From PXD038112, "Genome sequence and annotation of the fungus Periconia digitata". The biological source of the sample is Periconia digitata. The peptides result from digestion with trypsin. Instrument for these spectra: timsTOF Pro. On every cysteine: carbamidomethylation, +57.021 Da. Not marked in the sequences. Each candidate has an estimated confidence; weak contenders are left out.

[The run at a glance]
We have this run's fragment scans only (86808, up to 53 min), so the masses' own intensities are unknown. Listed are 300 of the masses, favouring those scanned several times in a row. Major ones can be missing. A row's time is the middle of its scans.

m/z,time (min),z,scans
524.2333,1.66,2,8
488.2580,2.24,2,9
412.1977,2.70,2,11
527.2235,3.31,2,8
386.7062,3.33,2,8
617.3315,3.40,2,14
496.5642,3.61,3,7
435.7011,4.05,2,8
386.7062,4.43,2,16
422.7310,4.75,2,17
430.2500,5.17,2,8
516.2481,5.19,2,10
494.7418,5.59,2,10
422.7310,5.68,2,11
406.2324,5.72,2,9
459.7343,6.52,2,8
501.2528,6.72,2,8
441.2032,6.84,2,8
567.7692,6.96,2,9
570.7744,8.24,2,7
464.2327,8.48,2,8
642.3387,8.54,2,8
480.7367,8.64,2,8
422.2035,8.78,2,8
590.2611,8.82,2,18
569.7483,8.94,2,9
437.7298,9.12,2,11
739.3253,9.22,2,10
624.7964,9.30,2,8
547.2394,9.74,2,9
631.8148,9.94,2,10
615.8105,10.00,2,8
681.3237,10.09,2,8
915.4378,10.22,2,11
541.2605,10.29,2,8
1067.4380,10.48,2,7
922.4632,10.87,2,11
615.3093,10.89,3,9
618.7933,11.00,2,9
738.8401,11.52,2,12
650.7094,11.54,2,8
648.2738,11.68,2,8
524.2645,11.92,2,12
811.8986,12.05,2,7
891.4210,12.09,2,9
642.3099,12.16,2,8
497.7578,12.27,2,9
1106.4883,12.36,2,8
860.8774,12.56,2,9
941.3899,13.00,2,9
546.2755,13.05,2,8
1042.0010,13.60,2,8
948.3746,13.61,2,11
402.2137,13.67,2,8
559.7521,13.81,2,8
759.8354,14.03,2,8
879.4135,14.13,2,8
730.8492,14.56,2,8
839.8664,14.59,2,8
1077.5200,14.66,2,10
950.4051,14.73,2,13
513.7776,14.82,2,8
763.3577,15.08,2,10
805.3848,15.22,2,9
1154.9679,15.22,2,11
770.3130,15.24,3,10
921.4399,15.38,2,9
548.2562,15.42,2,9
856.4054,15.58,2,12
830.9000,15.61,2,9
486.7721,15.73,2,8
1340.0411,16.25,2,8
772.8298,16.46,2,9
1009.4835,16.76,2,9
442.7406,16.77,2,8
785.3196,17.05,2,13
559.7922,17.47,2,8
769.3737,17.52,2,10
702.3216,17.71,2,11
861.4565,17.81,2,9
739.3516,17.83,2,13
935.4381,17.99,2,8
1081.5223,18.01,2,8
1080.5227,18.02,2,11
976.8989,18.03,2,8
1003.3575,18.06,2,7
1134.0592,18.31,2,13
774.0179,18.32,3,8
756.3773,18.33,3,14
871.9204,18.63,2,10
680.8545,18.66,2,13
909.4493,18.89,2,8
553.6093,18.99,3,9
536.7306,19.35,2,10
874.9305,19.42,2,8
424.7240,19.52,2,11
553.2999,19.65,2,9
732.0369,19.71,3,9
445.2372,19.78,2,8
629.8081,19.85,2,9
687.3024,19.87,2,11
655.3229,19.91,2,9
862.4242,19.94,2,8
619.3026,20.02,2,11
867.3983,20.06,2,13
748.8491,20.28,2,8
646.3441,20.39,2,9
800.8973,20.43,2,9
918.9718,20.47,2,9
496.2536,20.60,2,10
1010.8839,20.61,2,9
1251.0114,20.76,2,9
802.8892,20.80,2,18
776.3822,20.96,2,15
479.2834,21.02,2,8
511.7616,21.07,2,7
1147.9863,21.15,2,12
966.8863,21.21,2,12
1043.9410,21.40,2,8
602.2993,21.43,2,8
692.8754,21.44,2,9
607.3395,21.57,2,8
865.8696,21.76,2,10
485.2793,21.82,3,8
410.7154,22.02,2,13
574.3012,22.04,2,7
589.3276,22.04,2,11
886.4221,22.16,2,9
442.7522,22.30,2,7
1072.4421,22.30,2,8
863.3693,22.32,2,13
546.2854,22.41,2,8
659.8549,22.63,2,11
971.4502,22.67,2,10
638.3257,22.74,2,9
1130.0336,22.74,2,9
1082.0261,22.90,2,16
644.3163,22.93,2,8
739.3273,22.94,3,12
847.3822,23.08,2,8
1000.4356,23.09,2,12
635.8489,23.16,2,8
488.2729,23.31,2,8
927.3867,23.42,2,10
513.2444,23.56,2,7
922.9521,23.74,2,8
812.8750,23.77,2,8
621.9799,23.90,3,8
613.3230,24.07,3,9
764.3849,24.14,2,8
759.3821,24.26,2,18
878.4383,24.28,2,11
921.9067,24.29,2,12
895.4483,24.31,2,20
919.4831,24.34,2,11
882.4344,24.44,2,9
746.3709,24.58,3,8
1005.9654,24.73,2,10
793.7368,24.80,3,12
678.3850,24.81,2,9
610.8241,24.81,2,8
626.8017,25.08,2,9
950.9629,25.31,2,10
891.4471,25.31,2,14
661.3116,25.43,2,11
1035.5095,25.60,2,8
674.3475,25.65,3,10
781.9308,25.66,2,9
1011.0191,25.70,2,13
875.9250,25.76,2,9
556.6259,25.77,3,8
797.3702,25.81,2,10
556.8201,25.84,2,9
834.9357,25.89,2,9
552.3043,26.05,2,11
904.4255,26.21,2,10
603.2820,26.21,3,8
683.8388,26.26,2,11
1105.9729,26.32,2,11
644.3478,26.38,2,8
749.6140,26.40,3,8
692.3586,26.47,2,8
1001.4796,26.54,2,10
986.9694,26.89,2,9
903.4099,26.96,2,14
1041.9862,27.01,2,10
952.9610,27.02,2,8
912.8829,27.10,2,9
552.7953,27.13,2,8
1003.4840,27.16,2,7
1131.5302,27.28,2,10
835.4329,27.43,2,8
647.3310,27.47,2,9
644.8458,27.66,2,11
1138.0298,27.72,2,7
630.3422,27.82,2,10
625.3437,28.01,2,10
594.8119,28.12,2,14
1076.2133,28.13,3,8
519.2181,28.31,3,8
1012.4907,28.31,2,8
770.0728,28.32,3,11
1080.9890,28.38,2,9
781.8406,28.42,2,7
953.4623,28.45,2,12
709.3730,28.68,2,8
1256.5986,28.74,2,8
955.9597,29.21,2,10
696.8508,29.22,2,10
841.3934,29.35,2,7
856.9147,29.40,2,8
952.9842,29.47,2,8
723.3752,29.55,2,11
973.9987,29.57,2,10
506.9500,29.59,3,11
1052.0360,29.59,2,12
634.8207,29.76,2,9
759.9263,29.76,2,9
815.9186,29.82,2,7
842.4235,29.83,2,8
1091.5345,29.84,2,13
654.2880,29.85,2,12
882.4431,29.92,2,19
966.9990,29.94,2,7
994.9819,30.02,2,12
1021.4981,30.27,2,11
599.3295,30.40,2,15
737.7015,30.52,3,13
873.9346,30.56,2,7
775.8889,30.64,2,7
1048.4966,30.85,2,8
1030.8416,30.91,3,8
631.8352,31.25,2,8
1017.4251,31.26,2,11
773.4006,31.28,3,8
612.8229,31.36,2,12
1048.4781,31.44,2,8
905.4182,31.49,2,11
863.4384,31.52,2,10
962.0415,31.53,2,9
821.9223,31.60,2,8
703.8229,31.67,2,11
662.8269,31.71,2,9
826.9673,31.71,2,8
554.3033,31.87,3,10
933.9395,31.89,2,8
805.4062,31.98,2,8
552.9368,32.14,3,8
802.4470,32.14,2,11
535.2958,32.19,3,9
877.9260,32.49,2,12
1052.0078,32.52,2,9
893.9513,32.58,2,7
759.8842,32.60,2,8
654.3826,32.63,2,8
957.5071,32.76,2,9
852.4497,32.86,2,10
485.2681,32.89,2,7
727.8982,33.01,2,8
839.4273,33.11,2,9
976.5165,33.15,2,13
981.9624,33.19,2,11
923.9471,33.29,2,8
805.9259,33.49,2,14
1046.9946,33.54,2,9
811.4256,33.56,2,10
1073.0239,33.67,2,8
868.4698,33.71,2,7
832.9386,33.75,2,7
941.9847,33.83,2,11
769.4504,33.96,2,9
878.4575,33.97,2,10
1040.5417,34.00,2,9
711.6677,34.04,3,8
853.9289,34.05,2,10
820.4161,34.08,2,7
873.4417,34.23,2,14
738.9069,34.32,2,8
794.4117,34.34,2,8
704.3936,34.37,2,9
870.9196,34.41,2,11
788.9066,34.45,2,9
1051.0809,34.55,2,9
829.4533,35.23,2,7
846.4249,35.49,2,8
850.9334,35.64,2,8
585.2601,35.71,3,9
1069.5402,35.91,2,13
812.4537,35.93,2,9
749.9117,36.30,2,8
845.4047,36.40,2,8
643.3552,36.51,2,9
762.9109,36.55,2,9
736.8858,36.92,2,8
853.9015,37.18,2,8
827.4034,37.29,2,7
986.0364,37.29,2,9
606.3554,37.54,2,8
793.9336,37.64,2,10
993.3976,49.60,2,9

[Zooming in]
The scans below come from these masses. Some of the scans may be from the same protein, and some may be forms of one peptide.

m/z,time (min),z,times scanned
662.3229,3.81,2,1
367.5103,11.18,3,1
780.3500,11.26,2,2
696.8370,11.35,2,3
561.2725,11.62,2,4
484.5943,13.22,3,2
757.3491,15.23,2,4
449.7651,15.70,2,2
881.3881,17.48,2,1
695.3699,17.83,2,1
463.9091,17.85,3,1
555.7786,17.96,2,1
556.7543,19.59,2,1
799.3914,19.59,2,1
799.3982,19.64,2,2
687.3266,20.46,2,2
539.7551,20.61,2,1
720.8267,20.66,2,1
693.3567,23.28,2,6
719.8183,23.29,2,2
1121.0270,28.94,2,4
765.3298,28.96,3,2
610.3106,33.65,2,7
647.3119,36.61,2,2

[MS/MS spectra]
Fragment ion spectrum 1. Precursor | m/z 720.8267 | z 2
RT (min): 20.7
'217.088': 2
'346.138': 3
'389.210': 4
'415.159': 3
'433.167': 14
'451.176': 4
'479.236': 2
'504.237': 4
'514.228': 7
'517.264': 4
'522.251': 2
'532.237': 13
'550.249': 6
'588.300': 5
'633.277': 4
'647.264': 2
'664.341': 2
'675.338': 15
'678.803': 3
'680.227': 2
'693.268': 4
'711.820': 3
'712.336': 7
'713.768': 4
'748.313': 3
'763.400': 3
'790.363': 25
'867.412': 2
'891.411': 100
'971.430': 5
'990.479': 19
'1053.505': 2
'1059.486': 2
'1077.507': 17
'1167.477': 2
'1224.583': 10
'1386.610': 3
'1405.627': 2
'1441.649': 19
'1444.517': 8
Peak assignments:
389.210	y3 +DVR
517.264	y4 +Q
588.300	y5 +A
675.338	y6 +S
790.363	y7 +D
891.411	y8 +T
990.479	y9 +V
1077.507	y10 +S
1224.583	y11 +F
451.176	b4
550.249	b5 +V
1167.477	b11
1059.486	y10-18
346.138	b3-18
433.167	b4-18
532.237	b5-18
633.277	b6-18
748.313	b7-18
522.251	a5
711.820	p-18(2+)
Rank 1: ESFSVTDSAQDVR
Probability: 99%
Protein: Mucin-7 (PDIGIT_LOCUS8812, A0A9W4UIQ4)

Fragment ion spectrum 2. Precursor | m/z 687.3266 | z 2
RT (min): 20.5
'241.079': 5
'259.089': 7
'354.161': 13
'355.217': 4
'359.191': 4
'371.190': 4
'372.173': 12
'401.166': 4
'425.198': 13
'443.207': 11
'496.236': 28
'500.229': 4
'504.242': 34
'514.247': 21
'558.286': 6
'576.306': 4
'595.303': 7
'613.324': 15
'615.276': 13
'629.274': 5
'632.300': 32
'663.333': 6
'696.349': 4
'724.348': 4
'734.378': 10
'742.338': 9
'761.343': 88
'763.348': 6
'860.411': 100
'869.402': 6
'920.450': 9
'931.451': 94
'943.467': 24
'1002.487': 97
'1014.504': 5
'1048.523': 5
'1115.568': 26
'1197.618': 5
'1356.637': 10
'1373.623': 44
Peak assignments:
504.242	y4
632.300	y5 +Q
761.343	y6 +E
860.411	y7 +V
931.451	y8 +A
1002.487	y9 +A
1115.568	y10 +I
558.286	y10(2+)
259.089	b2 +EE
372.173	b3 +I
443.207	b4 +A
514.247	b5 +A
613.324	b6 +V
615.276	y5-17
241.079	b2-18
354.161	b3-18
425.198	b4-18
496.236	b5-18
595.303	b6-18
724.348	b7-18
371.190	int. AAVE
Rank 1: EEIAAVEQPEMK
Probability: 99%
Protein: Mucin-7 (PDIGIT_LOCUS8812, A0A9W4UIQ4)

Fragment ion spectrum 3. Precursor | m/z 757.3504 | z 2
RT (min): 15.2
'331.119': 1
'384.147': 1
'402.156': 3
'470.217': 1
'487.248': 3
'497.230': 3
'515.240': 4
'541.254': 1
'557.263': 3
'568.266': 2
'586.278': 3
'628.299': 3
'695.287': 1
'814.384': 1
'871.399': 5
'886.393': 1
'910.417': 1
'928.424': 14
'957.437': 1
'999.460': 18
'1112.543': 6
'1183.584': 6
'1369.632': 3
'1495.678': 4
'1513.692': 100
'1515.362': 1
Peak assignments:
557.263	y5
628.299	y6 +A
814.384	y7 +W
871.399	y8 +G
928.424	y9 +G
999.460	y10 +A
1112.543	y11 +L
1183.584	y12 +A
1369.632	y14 +GE
331.119	b4
402.156	b5 +A
515.240	b6 +L
586.278	b7 +A
886.393	b10 +GGW
957.437	b11 +A
910.417	y9-18
384.147	b5-18
497.230	b6-18
568.266	b7-18
487.248	a6
1513.692	p
Rank 1: SGGEALAGGWAHDASK
Probability: 99%
Protein: NADH dehydrogenase [ubiquinone] flavoprotein 1, mitochondrial (PDIGIT_LOCUS3753, A0A9W4XJF3)

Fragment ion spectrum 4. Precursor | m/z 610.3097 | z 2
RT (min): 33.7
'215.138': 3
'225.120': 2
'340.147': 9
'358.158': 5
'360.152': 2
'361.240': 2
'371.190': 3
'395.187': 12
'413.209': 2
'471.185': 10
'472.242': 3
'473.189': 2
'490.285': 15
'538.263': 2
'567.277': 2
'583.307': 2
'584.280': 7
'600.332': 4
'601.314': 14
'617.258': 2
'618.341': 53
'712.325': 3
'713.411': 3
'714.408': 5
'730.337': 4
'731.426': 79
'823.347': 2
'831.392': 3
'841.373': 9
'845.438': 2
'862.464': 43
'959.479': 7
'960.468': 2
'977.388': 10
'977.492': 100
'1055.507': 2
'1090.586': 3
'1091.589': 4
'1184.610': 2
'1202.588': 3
Peak assignments:
361.240	y3 +LTK
490.285	y4 +E
618.341	y5 +Q
731.426	y6 +L
862.464	y7 +M
977.492	y8 +D
1090.586	y9 +I
358.158	b3 +EID
730.337	b6 +MLQ
600.332	y5-18
713.411	y6-18
714.408	y6-17
845.438	y7-17
959.479	y8-18
960.468	y8-17
225.120	b2-18
340.147	b3-18
471.185	b4-18
712.325	b6-18
841.373	b7-18
1055.507	b9-18
215.138	a2
601.314	p-18(2+)
371.190	int. LQE
1091.589	y9 13C
Rank 1: EIDMLQELTK
Probability: 99%
Protein: NADH dehydrogenase [ubiquinone] flavoprotein 1, mitochondrial (PDIGIT_LOCUS3753, A0A9W4XJF3)

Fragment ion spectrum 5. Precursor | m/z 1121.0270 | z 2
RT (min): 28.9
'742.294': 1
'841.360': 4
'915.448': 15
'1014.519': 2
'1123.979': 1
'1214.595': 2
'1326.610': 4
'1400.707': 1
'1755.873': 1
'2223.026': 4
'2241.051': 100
Peak assignments:
915.448	y8
1014.519	y9 +V
1214.595	y11 +EA
1400.707	y13 +SV
742.294	b7
841.360	b8 +V
1326.610	b13
2241.051	p
Rank 1: DQQDPSAVSVEAVPEQAVDTR
Probability: 90%
Protein: Mucin-7 (PDIGIT_LOCUS8812, A0A9W4UIQ4)

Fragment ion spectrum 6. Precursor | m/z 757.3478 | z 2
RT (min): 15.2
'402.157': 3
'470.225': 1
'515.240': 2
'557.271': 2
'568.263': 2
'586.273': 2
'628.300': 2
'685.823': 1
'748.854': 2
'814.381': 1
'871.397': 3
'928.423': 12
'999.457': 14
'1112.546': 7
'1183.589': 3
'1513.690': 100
The same precursor as scan 3 and at about the same time. Shared peaks include that scan's y5, y6, y7, y8, y9, y10, y11 and y12.
Peak assignments:
557.271	y5
628.300	y6 +A
814.381	y7 +W
871.397	y8 +G
928.423	y9 +G
999.457	y10 +A
1112.546	y11 +L
1183.589	y12 +A
402.157	b5
515.240	b6 +L
586.273	b7 +A
568.263	b7-18
748.854	p-17(2+)
1513.690	p
Rank 1: SGGEALAGGWAHDASK
Probability: 99%
Protein: NADH dehydrogenase [ubiquinone] flavoprotein 1, mitochondrial (PDIGIT_LOCUS3753, A0A9W4XJF3)

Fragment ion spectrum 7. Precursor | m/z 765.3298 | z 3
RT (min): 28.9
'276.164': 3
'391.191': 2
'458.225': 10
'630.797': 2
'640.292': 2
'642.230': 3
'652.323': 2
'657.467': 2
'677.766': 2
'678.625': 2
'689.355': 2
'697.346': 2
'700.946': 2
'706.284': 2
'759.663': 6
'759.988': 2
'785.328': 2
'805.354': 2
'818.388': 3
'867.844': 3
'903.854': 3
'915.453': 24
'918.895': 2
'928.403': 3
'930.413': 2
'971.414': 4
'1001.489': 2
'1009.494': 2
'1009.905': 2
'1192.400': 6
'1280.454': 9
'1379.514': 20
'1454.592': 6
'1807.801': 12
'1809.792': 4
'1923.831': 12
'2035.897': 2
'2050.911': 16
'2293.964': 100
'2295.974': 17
Peak assignments:
276.164	y2 +TR
391.191	y3 +D
689.355	y6 +QAV
818.388	y7 +E
915.453	y8 +P
458.225	y8(2+)
1807.801	y17
2050.911	y19 +QD
928.403	b9
1280.454	b12 +VE[Cation:Fe]A
1379.514	b13 +V
1192.400	b11-17
759.663	p-17(3+)
2293.964	p
640.292	int. PEQAVD
Rank 1: DQQDPSAVSVEAVPEQAVDTR + an iron(III) ion in place of three protons (+52.911 Da) (site open)
Probability: 40%
Alternatives: something else - 60%
Protein: Mucin-7 (PDIGIT_LOCUS8812, A0A9W4UIQ4), if the peptide is right

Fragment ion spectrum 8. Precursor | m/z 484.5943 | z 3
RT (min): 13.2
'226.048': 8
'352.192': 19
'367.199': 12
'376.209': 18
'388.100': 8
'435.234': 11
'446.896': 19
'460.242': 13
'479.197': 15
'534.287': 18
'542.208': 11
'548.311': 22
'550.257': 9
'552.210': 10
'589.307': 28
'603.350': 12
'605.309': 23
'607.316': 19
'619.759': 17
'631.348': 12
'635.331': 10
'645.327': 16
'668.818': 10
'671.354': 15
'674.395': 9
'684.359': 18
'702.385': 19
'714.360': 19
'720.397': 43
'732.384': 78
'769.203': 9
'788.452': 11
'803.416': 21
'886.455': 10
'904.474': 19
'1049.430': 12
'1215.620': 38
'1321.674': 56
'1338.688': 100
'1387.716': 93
Peak assignments:
376.209	y4
534.287	y6 +AS
635.331	y7 +T
732.384	y8 +P
803.416	y9 +A
904.474	y10 +T
1338.688	y14
435.234	b4
548.311	b5 +L
720.397	b7 +TA
714.360	y8-18
886.455	y10-18
1321.674	y14-17
631.348	b6-18
702.385	b7-18
607.316	int. PSHLTA
Rank 1: LPSHLTAPTASSAAK
Probability: 99%
Protein: Mucin-7 (PDIGIT_LOCUS8812, A0A9W4UIQ4)

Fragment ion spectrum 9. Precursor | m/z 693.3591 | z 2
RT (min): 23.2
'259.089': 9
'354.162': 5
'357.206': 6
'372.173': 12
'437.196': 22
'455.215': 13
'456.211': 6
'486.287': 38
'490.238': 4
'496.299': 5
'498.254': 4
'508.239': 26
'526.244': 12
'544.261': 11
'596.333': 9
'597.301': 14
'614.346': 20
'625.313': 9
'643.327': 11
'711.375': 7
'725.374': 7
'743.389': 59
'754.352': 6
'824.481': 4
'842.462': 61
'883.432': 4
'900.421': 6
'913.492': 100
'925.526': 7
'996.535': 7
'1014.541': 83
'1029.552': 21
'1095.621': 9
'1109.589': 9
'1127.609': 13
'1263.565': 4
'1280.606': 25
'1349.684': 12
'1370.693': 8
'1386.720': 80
Peak assignments:
486.287	y4
614.346	y5 +Q
743.389	y6 +E
842.462	y7 +V
913.492	y8 +A
1014.541	y9 +T
1127.609	y10 +L
259.089	b2 +EE
372.173	b3 +L
544.261	b5 +TA
643.327	b6 +V
900.421	b8 +EQ
596.333	y5-18
725.374	y6-18
996.535	y9-18
354.162	b3-18
455.215	b4-18
526.244	b5-18
625.313	b6-18
754.352	b7-18
Rank 1: EELTAVEQPEIK
Probability: 99%
Protein: Mucin-7 (PDIGIT_LOCUS8812, A0A9W4UIQ4)

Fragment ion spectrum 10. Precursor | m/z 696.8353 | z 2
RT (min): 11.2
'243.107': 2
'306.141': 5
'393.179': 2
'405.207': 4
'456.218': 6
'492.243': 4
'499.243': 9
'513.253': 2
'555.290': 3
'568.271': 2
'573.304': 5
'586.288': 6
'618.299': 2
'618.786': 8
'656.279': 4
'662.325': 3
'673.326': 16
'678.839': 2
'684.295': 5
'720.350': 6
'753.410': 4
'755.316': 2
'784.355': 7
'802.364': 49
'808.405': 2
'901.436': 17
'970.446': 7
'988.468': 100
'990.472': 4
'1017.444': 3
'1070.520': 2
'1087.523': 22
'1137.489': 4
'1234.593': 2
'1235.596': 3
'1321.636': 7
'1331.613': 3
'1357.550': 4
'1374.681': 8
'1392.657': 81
Peak assignments:
586.288	y6
673.326	y7 +S
802.364	y8 +E
901.436	y9 +V
988.468	y10 +S
1087.523	y11 +V
1234.593	y12 +F
1321.636	y13 +S
306.141	b3 +ASF
405.207	b4 +V
492.243	b5 +S
720.350	b7 +VE
568.271	y6-18
784.355	y8-18
393.179	y8-17(2+)
970.446	y10-18
1070.520	y11-17
573.304	b6-18
1392.657	p
1235.596	y12 13C
Rank 1: ASFVSVESSGHASK
Probability: 99%
Protein: Mucin-7 (PDIGIT_LOCUS8812, A0A9W4UIQ4)

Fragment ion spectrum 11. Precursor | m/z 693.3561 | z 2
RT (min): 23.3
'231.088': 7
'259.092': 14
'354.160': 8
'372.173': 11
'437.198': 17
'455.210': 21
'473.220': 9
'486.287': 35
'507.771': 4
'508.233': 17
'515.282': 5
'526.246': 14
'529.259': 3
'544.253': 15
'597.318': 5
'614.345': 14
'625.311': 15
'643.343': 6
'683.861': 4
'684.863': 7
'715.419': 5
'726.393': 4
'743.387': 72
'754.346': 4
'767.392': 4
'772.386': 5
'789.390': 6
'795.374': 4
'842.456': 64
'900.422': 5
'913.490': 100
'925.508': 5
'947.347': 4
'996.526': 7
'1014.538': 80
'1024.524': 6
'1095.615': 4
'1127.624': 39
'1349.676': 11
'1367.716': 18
Same precursor as scan 9 and at about the same time. The peaks in common include scan 9's b8, y4, y5, y6, y7, y8, y9 and y10.
Peak assignments:
486.287	y4
614.345	y5 +Q
743.387	y6 +E
842.456	y7 +V
913.490	y8 +A
1014.538	y9 +T
507.771	y9(2+)
1127.624	y10 +L
259.092	b2 +EE
372.173	b3 +L
473.220	b4 +T
544.253	b5 +A
900.422	b8 +VEQ
597.318	y5-17
996.526	y9-18
354.160	b3-18
455.210	b4-18
526.246	b5-18
625.311	b6-18
Rank 1: EELTAVEQPEIK
Probability: 99%
Protein: Mucin-7 (PDIGIT_LOCUS8812, A0A9W4UIQ4)

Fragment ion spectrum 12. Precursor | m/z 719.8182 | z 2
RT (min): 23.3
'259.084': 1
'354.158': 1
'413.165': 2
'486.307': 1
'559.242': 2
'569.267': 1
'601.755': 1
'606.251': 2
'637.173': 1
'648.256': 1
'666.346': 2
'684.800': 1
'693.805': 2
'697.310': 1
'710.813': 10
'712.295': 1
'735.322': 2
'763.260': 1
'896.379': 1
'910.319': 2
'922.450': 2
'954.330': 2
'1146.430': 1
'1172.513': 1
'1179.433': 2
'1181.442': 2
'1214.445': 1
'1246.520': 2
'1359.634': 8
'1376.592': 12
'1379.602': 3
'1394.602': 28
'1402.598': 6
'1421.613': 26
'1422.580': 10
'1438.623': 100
Peak assignments: nothing assigned
Rank 1: no peptide assigned

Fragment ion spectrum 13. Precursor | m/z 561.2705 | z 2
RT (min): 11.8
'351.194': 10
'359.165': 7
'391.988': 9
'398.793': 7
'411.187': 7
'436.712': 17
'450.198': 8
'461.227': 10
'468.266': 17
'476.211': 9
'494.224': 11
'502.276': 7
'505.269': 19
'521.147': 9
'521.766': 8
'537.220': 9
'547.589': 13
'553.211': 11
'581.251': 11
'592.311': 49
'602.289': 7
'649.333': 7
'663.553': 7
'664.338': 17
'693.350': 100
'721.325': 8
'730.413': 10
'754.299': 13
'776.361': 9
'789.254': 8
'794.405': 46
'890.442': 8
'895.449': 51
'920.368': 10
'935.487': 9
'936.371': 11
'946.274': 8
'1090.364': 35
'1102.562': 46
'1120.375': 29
Peak assignments:
505.269	y5
592.311	y6 +S
693.350	y7 +T
794.405	y8 +T
895.449	y9 +T
411.187	b4-18
Rank 1: EPTTTSPGGFK
Probability: 99%
Protein: Mucin-7 (PDIGIT_LOCUS8812, A0A9W4UIQ4)

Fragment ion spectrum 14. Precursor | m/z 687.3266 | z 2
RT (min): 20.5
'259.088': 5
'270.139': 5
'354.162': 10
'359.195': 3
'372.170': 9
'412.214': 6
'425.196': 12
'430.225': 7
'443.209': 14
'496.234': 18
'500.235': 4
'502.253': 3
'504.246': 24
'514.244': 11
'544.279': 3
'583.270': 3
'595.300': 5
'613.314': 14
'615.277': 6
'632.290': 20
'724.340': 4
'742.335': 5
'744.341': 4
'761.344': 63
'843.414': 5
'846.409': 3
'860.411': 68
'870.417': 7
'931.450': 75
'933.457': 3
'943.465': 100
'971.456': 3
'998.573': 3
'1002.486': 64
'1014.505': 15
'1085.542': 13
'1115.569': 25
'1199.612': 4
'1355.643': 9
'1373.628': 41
Same precursor as scan 2 and at about the same time. Shared peaks include that scan's b5, b6, y4, y6, y7, y8, y9 and y10.
Peak assignments:
504.246	y4
761.344	y6 +EQ
860.411	y7 +V
931.450	y8 +A
1002.486	y9 +A
1115.569	y10 +I
259.088	b2 +EE
372.170	b3 +I
443.209	b4 +A
514.244	b5 +A
613.314	b6 +V
870.417	b8 +EQ
615.277	y5-17
354.162	b3-18
425.196	b4-18
496.234	b5-18
595.300	b6-18
724.340	b7-18
Rank 1: EEIAAVEQPEMK
Probability: 99%
Protein: Mucin-7 (PDIGIT_LOCUS8812, A0A9W4UIQ4)
Probably mixed in: SSLAAPTISGPDEK/2 at m/z 686.85, with b5 430.225, y8 846.409, y9 943.465, y10 1014.505, y11 1085.542

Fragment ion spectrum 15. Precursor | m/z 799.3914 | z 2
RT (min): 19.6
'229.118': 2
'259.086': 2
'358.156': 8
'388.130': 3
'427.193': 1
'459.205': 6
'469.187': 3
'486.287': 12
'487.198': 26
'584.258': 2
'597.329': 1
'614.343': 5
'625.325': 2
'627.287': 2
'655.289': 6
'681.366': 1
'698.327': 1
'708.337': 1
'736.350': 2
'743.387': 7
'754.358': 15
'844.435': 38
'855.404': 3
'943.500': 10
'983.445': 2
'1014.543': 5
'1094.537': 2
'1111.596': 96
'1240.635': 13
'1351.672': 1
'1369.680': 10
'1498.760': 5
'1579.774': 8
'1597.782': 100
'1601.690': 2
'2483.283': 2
Peak assignments:
486.287	y4
614.343	y5 +Q
743.387	y6 +E
844.435	y7 +T
943.500	y8 +V
1014.543	y9 +A
1111.596	y10 +P
1240.635	y11 +E
1369.680	y12 +E
229.118	b2 +VE
358.156	b3 +E
487.198	b4 +E
584.258	b5 +P
655.289	b6 +A
754.358	b7 +V
855.404	b8 +T
597.329	y5-17
1351.672	y12-18
469.187	b4-18
736.350	b7-18
459.205	a4
1597.782	p
388.130	int. EEE
Rank 1: VEEEPAVTEQPEIK
Probability: 99%
Protein: Mucin-7 (PDIGIT_LOCUS8812, A0A9W4UIQ4)

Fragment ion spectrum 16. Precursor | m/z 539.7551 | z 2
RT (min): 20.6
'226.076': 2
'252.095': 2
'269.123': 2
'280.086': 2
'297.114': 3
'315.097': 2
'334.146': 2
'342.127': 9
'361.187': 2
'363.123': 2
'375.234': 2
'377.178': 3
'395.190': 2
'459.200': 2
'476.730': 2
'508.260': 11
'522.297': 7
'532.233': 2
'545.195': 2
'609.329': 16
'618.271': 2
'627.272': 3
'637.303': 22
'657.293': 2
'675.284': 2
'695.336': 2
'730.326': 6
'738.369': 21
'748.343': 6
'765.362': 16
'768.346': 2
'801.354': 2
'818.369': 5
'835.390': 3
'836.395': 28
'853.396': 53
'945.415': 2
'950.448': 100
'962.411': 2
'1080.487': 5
Peak assignments:
375.234	y3 +LSR
522.297	y4 +F
609.329	y5 +S
738.369	y6 +E
853.396	y7 +D
950.448	y8 +P
835.390	y7-18
342.127	int. PDE
Rank 1: GAPDESFLSR
Probability: 99%
Protein: Mucin-7 (PDIGIT_LOCUS8812, A0A9W4UIQ4)
Probably mixed in: ENAQEFWR/2 at m/z 540.24, with y3 508.260, y4 637.303, y5 765.362, y6 836.395

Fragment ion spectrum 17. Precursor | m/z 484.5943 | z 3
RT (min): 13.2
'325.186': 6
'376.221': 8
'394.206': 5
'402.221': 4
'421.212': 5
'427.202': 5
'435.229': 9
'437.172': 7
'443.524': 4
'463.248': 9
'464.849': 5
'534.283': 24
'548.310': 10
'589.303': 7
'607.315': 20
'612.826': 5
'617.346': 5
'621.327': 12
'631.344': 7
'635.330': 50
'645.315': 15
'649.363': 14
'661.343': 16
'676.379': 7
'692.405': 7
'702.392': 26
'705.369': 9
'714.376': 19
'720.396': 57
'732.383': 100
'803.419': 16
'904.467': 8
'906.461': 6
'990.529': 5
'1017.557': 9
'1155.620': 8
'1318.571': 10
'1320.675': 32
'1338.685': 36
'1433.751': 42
The same precursor as scan 8 and at about the same time. Recurring here: scan 8's b5, b7, y6, y7, y8, y9, y10 and y14.
Peak assignments:
376.221	y4
463.248	y5 +S
534.283	y6 +A
635.330	y7 +T
732.383	y8 +P
803.419	y9 +A
402.221	y9(2+)
904.467	y10 +T
1017.557	y11 +L
621.327	y13(2+) +SH
1338.685	y14 +P
435.229	b4
548.310	b5 +L
649.363	b6 +T
325.186	b6(2+)
720.396	b7 +A
714.376	y8-18
1320.675	y14-18
661.343	y14-17(2+)
631.344	b6-18
702.392	b7-18
692.405	a7
607.315	int. PSHLTA
Rank 1: LPSHLTAPTASSAAK
Probability: 99%
Protein: Mucin-7 (PDIGIT_LOCUS8812, A0A9W4UIQ4)

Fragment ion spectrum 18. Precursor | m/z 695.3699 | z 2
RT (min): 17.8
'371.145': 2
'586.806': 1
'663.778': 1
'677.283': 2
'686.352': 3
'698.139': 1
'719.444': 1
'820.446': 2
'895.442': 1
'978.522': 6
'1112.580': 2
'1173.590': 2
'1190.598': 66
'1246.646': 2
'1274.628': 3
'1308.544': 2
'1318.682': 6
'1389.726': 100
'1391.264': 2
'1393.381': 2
Peak assignments:
820.446	y8
978.522	y10 +GT
1190.598	y12 +PD
1318.682	y13 +K
1112.580	b12
1173.590	y12-17
586.806	y12-18(2+)
686.352	p-18(2+)
1389.726	p
Rank 1: AKPDGTTTLGGIMK
Probability: 90%
Protein: Mucin-7 (PDIGIT_LOCUS8812, A0A9W4UIQ4)

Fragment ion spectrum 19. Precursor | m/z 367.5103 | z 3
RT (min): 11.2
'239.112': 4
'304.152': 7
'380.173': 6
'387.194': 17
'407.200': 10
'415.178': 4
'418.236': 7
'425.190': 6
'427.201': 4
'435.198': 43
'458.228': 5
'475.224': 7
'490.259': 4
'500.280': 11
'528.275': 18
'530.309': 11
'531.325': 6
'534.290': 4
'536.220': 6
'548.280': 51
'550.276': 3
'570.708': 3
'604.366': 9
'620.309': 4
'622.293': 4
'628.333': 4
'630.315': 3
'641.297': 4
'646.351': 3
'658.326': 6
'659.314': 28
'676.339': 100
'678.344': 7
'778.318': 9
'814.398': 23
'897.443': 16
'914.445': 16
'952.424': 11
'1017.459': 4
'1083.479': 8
Peak assignments:
435.198	y3 +MER
548.280	y4 +I
676.339	y5 +Q
407.200	y6(2+) +H
914.445	y7 +T
425.190	b3 +WTH
658.326	y5-18
659.314	y5-17
536.220	b4-17
239.112	int. TH
Rank 1: WTHQIMER
Probability: 99%
Protein: NADH dehydrogenase [ubiquinone] flavoprotein 1, mitochondrial (PDIGIT_LOCUS3753, A0A9W4XJF3)

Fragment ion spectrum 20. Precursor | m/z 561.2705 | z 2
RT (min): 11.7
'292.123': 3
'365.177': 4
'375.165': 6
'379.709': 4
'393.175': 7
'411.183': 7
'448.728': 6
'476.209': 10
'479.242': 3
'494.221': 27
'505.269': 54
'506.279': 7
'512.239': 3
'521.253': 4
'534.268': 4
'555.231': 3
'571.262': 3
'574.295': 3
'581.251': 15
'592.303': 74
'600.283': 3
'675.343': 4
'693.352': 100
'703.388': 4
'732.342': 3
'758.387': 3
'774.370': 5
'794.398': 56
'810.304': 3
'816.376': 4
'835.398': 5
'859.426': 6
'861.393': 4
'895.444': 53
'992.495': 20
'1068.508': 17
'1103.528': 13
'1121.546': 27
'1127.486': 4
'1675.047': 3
The same precursor as scan 13 and at about the same time. Recurring here: that scan's y5, y6, y7, y8 and y9.
Peak assignments:
505.269	y5
592.303	y6 +S
693.352	y7 +T
794.398	y8 +T
895.444	y9 +T
992.495	y10 +P
574.295	y6-18
675.343	y7-18
411.183	b4-18
Rank 1: EPTTTSPGGFK
Probability: 99%
Protein: Mucin-7 (PDIGIT_LOCUS8812, A0A9W4UIQ4)

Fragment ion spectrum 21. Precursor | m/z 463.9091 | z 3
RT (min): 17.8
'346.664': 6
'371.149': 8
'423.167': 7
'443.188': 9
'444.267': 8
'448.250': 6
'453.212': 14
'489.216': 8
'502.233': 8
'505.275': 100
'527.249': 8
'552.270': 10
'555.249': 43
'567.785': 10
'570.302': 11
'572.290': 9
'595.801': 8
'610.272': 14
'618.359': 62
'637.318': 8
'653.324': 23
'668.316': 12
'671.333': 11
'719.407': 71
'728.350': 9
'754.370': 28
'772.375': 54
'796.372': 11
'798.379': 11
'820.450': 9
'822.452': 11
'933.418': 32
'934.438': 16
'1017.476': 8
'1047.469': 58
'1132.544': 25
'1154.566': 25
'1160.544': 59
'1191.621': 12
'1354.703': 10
Peak assignments:
448.250	y4
505.275	y5 +G
618.359	y6 +L
719.407	y7 +T
820.450	y8 +T
595.801	y12(2+)
671.333	b7
772.375	b8 +T
552.270	b6-18
653.324	b7-18
754.370	b8-18
371.149	int. PDGT
Rank 1: AKPDGTTTLGGIMK
Probability: 90%
Protein: Mucin-7 (PDIGIT_LOCUS8812, A0A9W4UIQ4)

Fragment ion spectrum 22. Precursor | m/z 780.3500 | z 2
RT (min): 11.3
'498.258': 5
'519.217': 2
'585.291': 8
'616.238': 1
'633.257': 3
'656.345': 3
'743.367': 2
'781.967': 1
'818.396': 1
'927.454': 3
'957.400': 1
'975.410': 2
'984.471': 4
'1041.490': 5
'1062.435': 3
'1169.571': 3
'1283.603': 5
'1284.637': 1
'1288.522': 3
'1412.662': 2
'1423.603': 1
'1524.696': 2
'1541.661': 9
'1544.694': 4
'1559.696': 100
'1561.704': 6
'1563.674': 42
Peak assignments:
498.258	y4
585.291	y5 +S
656.345	y6 +A
743.367	y7 +S
927.454	y9 +PS
984.471	y10 +G
1041.490	y11 +G
1169.571	y12 +Q
1283.603	y13 +N
1412.662	y14 +E
519.217	b4
633.257	b6 +GG
975.410	b10
1062.435	b11 +S
1288.522	b13 +PE
616.238	b6-17
957.400	b10-18
1559.696	p
Rank 1: FENQGGPSSASPEPR
Probability: 99%
Protein: Mucin-7 (PDIGIT_LOCUS8812, A0A9W4UIQ4)

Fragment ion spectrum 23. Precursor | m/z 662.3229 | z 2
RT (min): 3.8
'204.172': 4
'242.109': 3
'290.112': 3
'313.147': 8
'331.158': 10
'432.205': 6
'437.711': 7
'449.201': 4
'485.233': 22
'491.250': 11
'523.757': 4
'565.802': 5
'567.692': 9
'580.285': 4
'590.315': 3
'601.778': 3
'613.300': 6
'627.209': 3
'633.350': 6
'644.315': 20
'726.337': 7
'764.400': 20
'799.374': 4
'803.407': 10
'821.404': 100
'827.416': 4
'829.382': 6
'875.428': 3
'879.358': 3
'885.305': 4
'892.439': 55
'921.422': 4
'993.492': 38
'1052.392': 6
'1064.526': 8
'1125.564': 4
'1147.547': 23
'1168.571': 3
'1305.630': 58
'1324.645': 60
Peak assignments:
491.250	y5
821.404	y9
892.439	y10 +A
993.492	y11 +T
1064.526	y12 +A
331.158	b4
432.205	b5 +T
523.757	y12-18(2+)
1147.547	y13-18
242.109	b3-18
313.147	b4-18
485.233	b6-18
Rank 1: ASTATAGTTASSAAR
Probability: 90%
Protein: Mucin-7 (PDIGIT_LOCUS8812, A0A9W4UIQ4)

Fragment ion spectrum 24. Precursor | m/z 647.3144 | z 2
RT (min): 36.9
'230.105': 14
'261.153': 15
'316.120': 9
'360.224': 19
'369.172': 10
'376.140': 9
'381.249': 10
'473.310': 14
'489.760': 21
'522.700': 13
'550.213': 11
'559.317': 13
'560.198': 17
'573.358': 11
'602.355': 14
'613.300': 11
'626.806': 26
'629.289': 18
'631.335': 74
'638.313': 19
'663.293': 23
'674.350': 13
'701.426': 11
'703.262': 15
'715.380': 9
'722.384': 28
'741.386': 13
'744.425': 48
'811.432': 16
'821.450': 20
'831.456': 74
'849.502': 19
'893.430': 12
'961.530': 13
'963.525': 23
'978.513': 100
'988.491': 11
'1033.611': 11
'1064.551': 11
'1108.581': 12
Peak assignments:
631.335	y5
744.425	y6 +I
831.456	y7 +S
978.513	y8 +F
489.760	y8(2+)
316.120	b3 +DAE
550.213	b5 +FS
663.293	b6 +I
638.313	p-18(2+)
Rank 1: DAEFSIEDIVR
Probability: 90%
Protein: Allantoinase (PDIGIT_LOCUS8174, A0A9W4UHH6)

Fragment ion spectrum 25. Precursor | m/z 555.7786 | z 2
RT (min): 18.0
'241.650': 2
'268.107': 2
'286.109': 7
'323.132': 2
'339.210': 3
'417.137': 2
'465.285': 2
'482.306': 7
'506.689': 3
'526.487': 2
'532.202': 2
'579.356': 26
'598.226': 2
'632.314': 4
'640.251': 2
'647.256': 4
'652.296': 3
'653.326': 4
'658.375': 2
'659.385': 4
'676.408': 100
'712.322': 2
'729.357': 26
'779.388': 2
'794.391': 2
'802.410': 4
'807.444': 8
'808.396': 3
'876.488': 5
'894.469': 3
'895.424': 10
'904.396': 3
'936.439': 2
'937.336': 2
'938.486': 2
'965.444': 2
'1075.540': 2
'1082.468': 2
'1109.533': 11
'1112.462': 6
Peak assignments:
482.306	y4
579.356	y5 +P
676.408	y6 +P
807.444	y7 +M
894.469	y8 +S
532.202	b5
936.439	b9
659.385	y6-17
417.137	b4-18
Rank 1: ESSMPPPPIR
Probability: 99%
Protein: Mucin-7 (PDIGIT_LOCUS8812, A0A9W4UIQ4)

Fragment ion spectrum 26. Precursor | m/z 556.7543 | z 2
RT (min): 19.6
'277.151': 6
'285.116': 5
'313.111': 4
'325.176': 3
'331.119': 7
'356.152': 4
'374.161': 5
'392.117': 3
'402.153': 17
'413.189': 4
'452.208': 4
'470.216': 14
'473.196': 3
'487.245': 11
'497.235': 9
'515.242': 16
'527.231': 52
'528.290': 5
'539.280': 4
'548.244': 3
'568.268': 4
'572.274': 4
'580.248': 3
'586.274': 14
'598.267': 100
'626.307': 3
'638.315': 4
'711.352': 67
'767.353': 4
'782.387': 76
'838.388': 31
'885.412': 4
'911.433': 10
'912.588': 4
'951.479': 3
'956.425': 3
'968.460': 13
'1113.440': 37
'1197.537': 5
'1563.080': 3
Against scan 6, the neutral mass is about 401.19 Da lighter. The peaks in common include scan 6's b5, b6 and b7. Moved by the same mass: scan 6's y7 to 413.189 (y3 here), y8 to 470.216 (y4 here), y9 to 527.231 (y5 here), y10 to 598.267 (y6 here), y11 to 711.352 (y7 here).
Peak assignments:
413.189	y3 +WAH
470.216	y4 +G
527.231	y5 +G
598.267	y6 +A
711.352	y7 +L
782.387	y8 +A
911.433	y9 +E
968.460	y10 +G
331.119	b4
402.153	b5 +A
515.242	b6 +L
586.274	b7 +A
313.111	b4-18
497.235	b6-18
568.268	b7-18
374.161	a5
487.245	a6
548.244	p-17(2+)
Rank 1: SGGEALAGGWAH
Probability: 99%
Protein: NADH dehydrogenase [ubiquinone] flavoprotein 1, mitochondrial (PDIGIT_LOCUS3753, A0A9W4XJF3)

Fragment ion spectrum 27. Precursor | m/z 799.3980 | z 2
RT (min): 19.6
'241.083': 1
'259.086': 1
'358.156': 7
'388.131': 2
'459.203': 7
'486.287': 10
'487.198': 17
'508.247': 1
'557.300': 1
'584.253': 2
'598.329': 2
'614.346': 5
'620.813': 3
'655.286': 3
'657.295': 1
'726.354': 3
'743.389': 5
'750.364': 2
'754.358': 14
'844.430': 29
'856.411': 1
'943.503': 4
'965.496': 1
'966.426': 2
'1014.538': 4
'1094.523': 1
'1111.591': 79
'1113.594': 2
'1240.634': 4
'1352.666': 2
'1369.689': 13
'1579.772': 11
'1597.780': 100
The same precursor as scan 15 and at about the same time. Recurring here: that scan's y5, y6, y7, y8, y9, y10, y11 and y12.
Peak assignments:
486.287	y4
614.346	y5 +Q
743.389	y6 +E
844.430	y7 +T
943.503	y8 +V
1014.538	y9 +A
1111.591	y10 +P
1240.634	y11 +E
620.813	y11(2+)
1369.689	y12 +E
358.156	b3 +VEE
487.198	b4 +E
584.253	b5 +P
655.286	b6 +A
754.358	b7 +V
726.354	y6-17
1352.666	y12-17
966.426	b9-18
459.203	a4
1597.780	p
388.131	int. EEE
Rank 1: VEEEPAVTEQPEIK
Probability: 99%
Protein: Mucin-7 (PDIGIT_LOCUS8812, A0A9W4UIQ4)

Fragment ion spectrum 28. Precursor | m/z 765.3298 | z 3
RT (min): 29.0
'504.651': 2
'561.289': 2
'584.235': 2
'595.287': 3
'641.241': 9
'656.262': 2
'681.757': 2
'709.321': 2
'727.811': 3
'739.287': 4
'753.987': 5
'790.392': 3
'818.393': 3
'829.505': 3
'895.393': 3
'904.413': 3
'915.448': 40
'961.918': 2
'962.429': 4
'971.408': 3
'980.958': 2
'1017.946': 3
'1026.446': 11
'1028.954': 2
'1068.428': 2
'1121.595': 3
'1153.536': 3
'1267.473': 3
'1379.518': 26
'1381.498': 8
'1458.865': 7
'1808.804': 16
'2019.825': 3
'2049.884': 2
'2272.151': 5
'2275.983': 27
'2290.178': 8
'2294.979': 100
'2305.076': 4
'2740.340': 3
Peak assignments:
561.289	y5
818.393	y7 +EQ
915.448	y8 +P
904.413	y17(2+)
961.918	y18(2+) +D
584.235	b5
1379.518	b13
895.393	y17-18(2+)
Rank 1: DQQDPSAVSVEAVPEQAVDTR + an iron(III) ion in place of three protons (+52.911 Da) (site open)
Probability: 40%
Alternatives: something else - 60%
Protein: Mucin-7 (PDIGIT_LOCUS8812, A0A9W4UIQ4), if the peptide is right

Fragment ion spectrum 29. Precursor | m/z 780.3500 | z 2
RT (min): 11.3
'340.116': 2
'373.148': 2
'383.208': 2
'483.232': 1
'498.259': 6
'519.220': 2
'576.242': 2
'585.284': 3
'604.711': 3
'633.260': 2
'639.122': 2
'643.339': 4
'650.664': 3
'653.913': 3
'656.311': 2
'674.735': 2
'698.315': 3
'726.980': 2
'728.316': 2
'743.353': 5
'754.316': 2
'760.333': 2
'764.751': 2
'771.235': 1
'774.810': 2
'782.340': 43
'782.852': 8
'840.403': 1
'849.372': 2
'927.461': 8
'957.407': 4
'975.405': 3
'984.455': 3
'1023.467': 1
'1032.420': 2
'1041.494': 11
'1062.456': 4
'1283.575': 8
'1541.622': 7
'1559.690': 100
Same precursor as scan 22 and at about the same time. Recurring here: that scan's b6, b10, b11, y4, y9, y10, y11 and y13.
Peak assignments:
498.259	y4
927.461	y9
984.455	y10 +G
1041.494	y11 +G
585.284	y12(2+) +Q
1283.575	y13 +N
519.220	b4
576.242	b5 +G
633.260	b6 +G
975.405	b10
1062.456	b11 +S
383.208	y3-18
1023.467	y11-18
698.315	y14-17(2+)
373.148	b3-18
957.407	b10-18
Rank 1: FENQGGPSSASPEPR
Probability: 99%
Protein: Mucin-7 (PDIGIT_LOCUS8812, A0A9W4UIQ4)

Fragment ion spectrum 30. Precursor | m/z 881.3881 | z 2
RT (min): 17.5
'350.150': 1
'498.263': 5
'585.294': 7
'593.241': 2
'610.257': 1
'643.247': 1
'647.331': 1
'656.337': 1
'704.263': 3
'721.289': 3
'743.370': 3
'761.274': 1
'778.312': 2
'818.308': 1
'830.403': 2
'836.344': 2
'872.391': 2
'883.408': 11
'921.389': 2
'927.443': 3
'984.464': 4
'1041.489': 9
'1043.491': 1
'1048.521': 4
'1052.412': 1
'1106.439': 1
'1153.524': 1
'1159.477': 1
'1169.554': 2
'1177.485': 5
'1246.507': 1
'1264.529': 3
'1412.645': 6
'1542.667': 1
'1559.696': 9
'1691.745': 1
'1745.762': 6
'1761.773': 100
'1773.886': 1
Against scan 22, this peptide measures about 202.08 Da heavier. Shared peaks include scan 22's y5, y6, y7, y9, y10, y11, y12 and y14. Moved by the same mass: scan 22's b4 to 721.289 (b6 here), b10 to 1177.485 (b12 here), b11 to 1264.529 (b13 here).
Peak assignments:
498.263	y4
585.294	y5 +S
656.337	y6 +A
743.370	y7 +S
830.403	y8 +S
927.443	y9 +P
984.464	y10 +G
1041.489	y11 +G
1169.554	y12 +Q
1412.645	y14 +EN
1559.696	y15 +F
350.150	b3 +AMF
593.241	b5 +EN
721.289	b6 +Q
778.312	b7 +G
1106.439	b11
1177.485	b12 +A
1264.529	b13 +S
1542.667	y15-17
704.263	b6-17
761.274	b7-17
818.308	b8-17
1159.477	b12-18
1246.507	b13-18
872.391	p-18(2+)
1761.773	p
Rank 1: AMFENQGGPSSASPEPR
Probability: 99%
Protein: Mucin-7 (PDIGIT_LOCUS8812, A0A9W4UIQ4)

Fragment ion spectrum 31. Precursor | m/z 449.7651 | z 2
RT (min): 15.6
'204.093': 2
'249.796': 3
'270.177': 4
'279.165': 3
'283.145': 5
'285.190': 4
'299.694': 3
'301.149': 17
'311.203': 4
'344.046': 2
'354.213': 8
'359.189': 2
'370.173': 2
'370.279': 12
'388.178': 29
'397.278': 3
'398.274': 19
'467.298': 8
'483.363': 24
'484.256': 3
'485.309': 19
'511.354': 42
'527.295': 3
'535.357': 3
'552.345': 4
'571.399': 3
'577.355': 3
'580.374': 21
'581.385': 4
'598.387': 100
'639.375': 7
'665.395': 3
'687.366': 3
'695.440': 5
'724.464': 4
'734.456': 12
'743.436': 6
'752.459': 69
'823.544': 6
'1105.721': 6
Peak assignments:
204.093	y2 +GQ
301.149	y3 +P
388.178	y4 +S
285.190	b3 +KGV
398.274	b4 +L
511.354	b5 +I
598.387	b6 +S
299.694	b6(2+)
695.440	b7 +P
752.459	b8 +G
370.173	y4-18
580.374	b6-18
734.456	b8-18
370.279	a4
483.363	a5
724.464	a8
270.177	int. GVL
Rank 1: KGVLISPGQ
Probability: 99%
Protein: NADH dehydrogenase [ubiquinone] flavoprotein 1, mitochondrial (PDIGIT_LOCUS3753, A0A9W4XJF3)

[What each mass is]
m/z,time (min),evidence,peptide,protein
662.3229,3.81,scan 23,ASTATAGTTASSAAR,Mucin-7 (A0A9W4UIQ4)
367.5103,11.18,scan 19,WTHQIMER,"NADH dehydrogenase [ubiquinone] flavoprotein 1, mitochondrial (A0A9W4XJF3)"
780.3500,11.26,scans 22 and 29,FENQGGPSSASPEPR,Mucin-7 (A0A9W4UIQ4)
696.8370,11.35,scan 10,ASFVSVESSGHASK,Mucin-7 (A0A9W4UIQ4)
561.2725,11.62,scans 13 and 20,EPTTTSPGGFK,Mucin-7 (A0A9W4UIQ4)
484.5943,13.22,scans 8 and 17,LPSHLTAPTASSAAK,Mucin-7 (A0A9W4UIQ4)
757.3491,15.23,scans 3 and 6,SGGEALAGGWAHDASK,"NADH dehydrogenase [ubiquinone] flavoprotein 1, mitochondrial (A0A9W4XJF3)"
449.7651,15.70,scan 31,KGVLISPGQ,"NADH dehydrogenase [ubiquinone] flavoprotein 1, mitochondrial (A0A9W4XJF3)"
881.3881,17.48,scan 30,AMFENQGGPSSASPEPR,Mucin-7 (A0A9W4UIQ4)
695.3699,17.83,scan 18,AKPDGTTTLGGIMK,Mucin-7 (A0A9W4UIQ4)
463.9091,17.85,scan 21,AKPDGTTTLGGIMK,Mucin-7 (A0A9W4UIQ4)
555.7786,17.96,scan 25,ESSMPPPPIR,Mucin-7 (A0A9W4UIQ4)
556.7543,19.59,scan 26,SGGEALAGGWAH,"NADH dehydrogenase [ubiquinone] flavoprotein 1, mitochondrial (A0A9W4XJF3)"
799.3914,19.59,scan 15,VEEEPAVTEQPEIK,Mucin-7 (A0A9W4UIQ4)
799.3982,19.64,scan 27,VEEEPAVTEQPEIK,Mucin-7 (A0A9W4UIQ4)
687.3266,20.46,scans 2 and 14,EEIAAVEQPEMK,Mucin-7 (A0A9W4UIQ4)
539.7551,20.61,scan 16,GAPDESFLSR,Mucin-7 (A0A9W4UIQ4)
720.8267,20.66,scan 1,ESFSVTDSAQDVR,Mucin-7 (A0A9W4UIQ4)
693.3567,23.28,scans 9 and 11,EELTAVEQPEIK,Mucin-7 (A0A9W4UIQ4)
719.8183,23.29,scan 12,unlabelled,-
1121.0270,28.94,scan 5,DQQDPSAVSVEAVPEQAVDTR,Mucin-7 (A0A9W4UIQ4)
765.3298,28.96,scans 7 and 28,DQQDPSAVSVEAVPEQAVDTR with an iron(III) ion in place of three protons (+52.911 Da); the site is not settled (only a guess),"Mucin-7 (A0A9W4UIQ4), if the peptide is right"
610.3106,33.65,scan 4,EIDMLQELTK,"NADH dehydrogenase [ubiquinone] flavoprotein 1, mitochondrial (A0A9W4XJF3)"
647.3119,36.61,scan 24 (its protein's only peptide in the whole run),DAEFSIEDIVR,Allantoinase (A0A9W4UHH6) (rests on one peptide)

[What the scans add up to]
- Scans 1, 2, 5, 8, 9, 10, 11, 13, 14, 15, 16, 17, 18, 20, 21, 22, 23, 25, 27, 29 and 30: 14 peptides of Mucin-7 (PDIGIT_LOCUS8812, A0A9W4UIQ4). These scans cover residues 14-30, 51-64, 83-95, 107-151, 320-334, 359-369, 382-396, 451-460 and 645-682 of its 811 residues. Scans 7 and 28 may belong here too.
- Scans 3, 4, 6, 19, 26 and 31: 5 peptides of NADH dehydrogenase [ubiquinone] flavoprotein 1, mitochondrial (PDIGIT_LOCUS3753, A0A9W4XJF3). These scans cover residues 414-421, 431-440 and 480-504 of its 504 residues.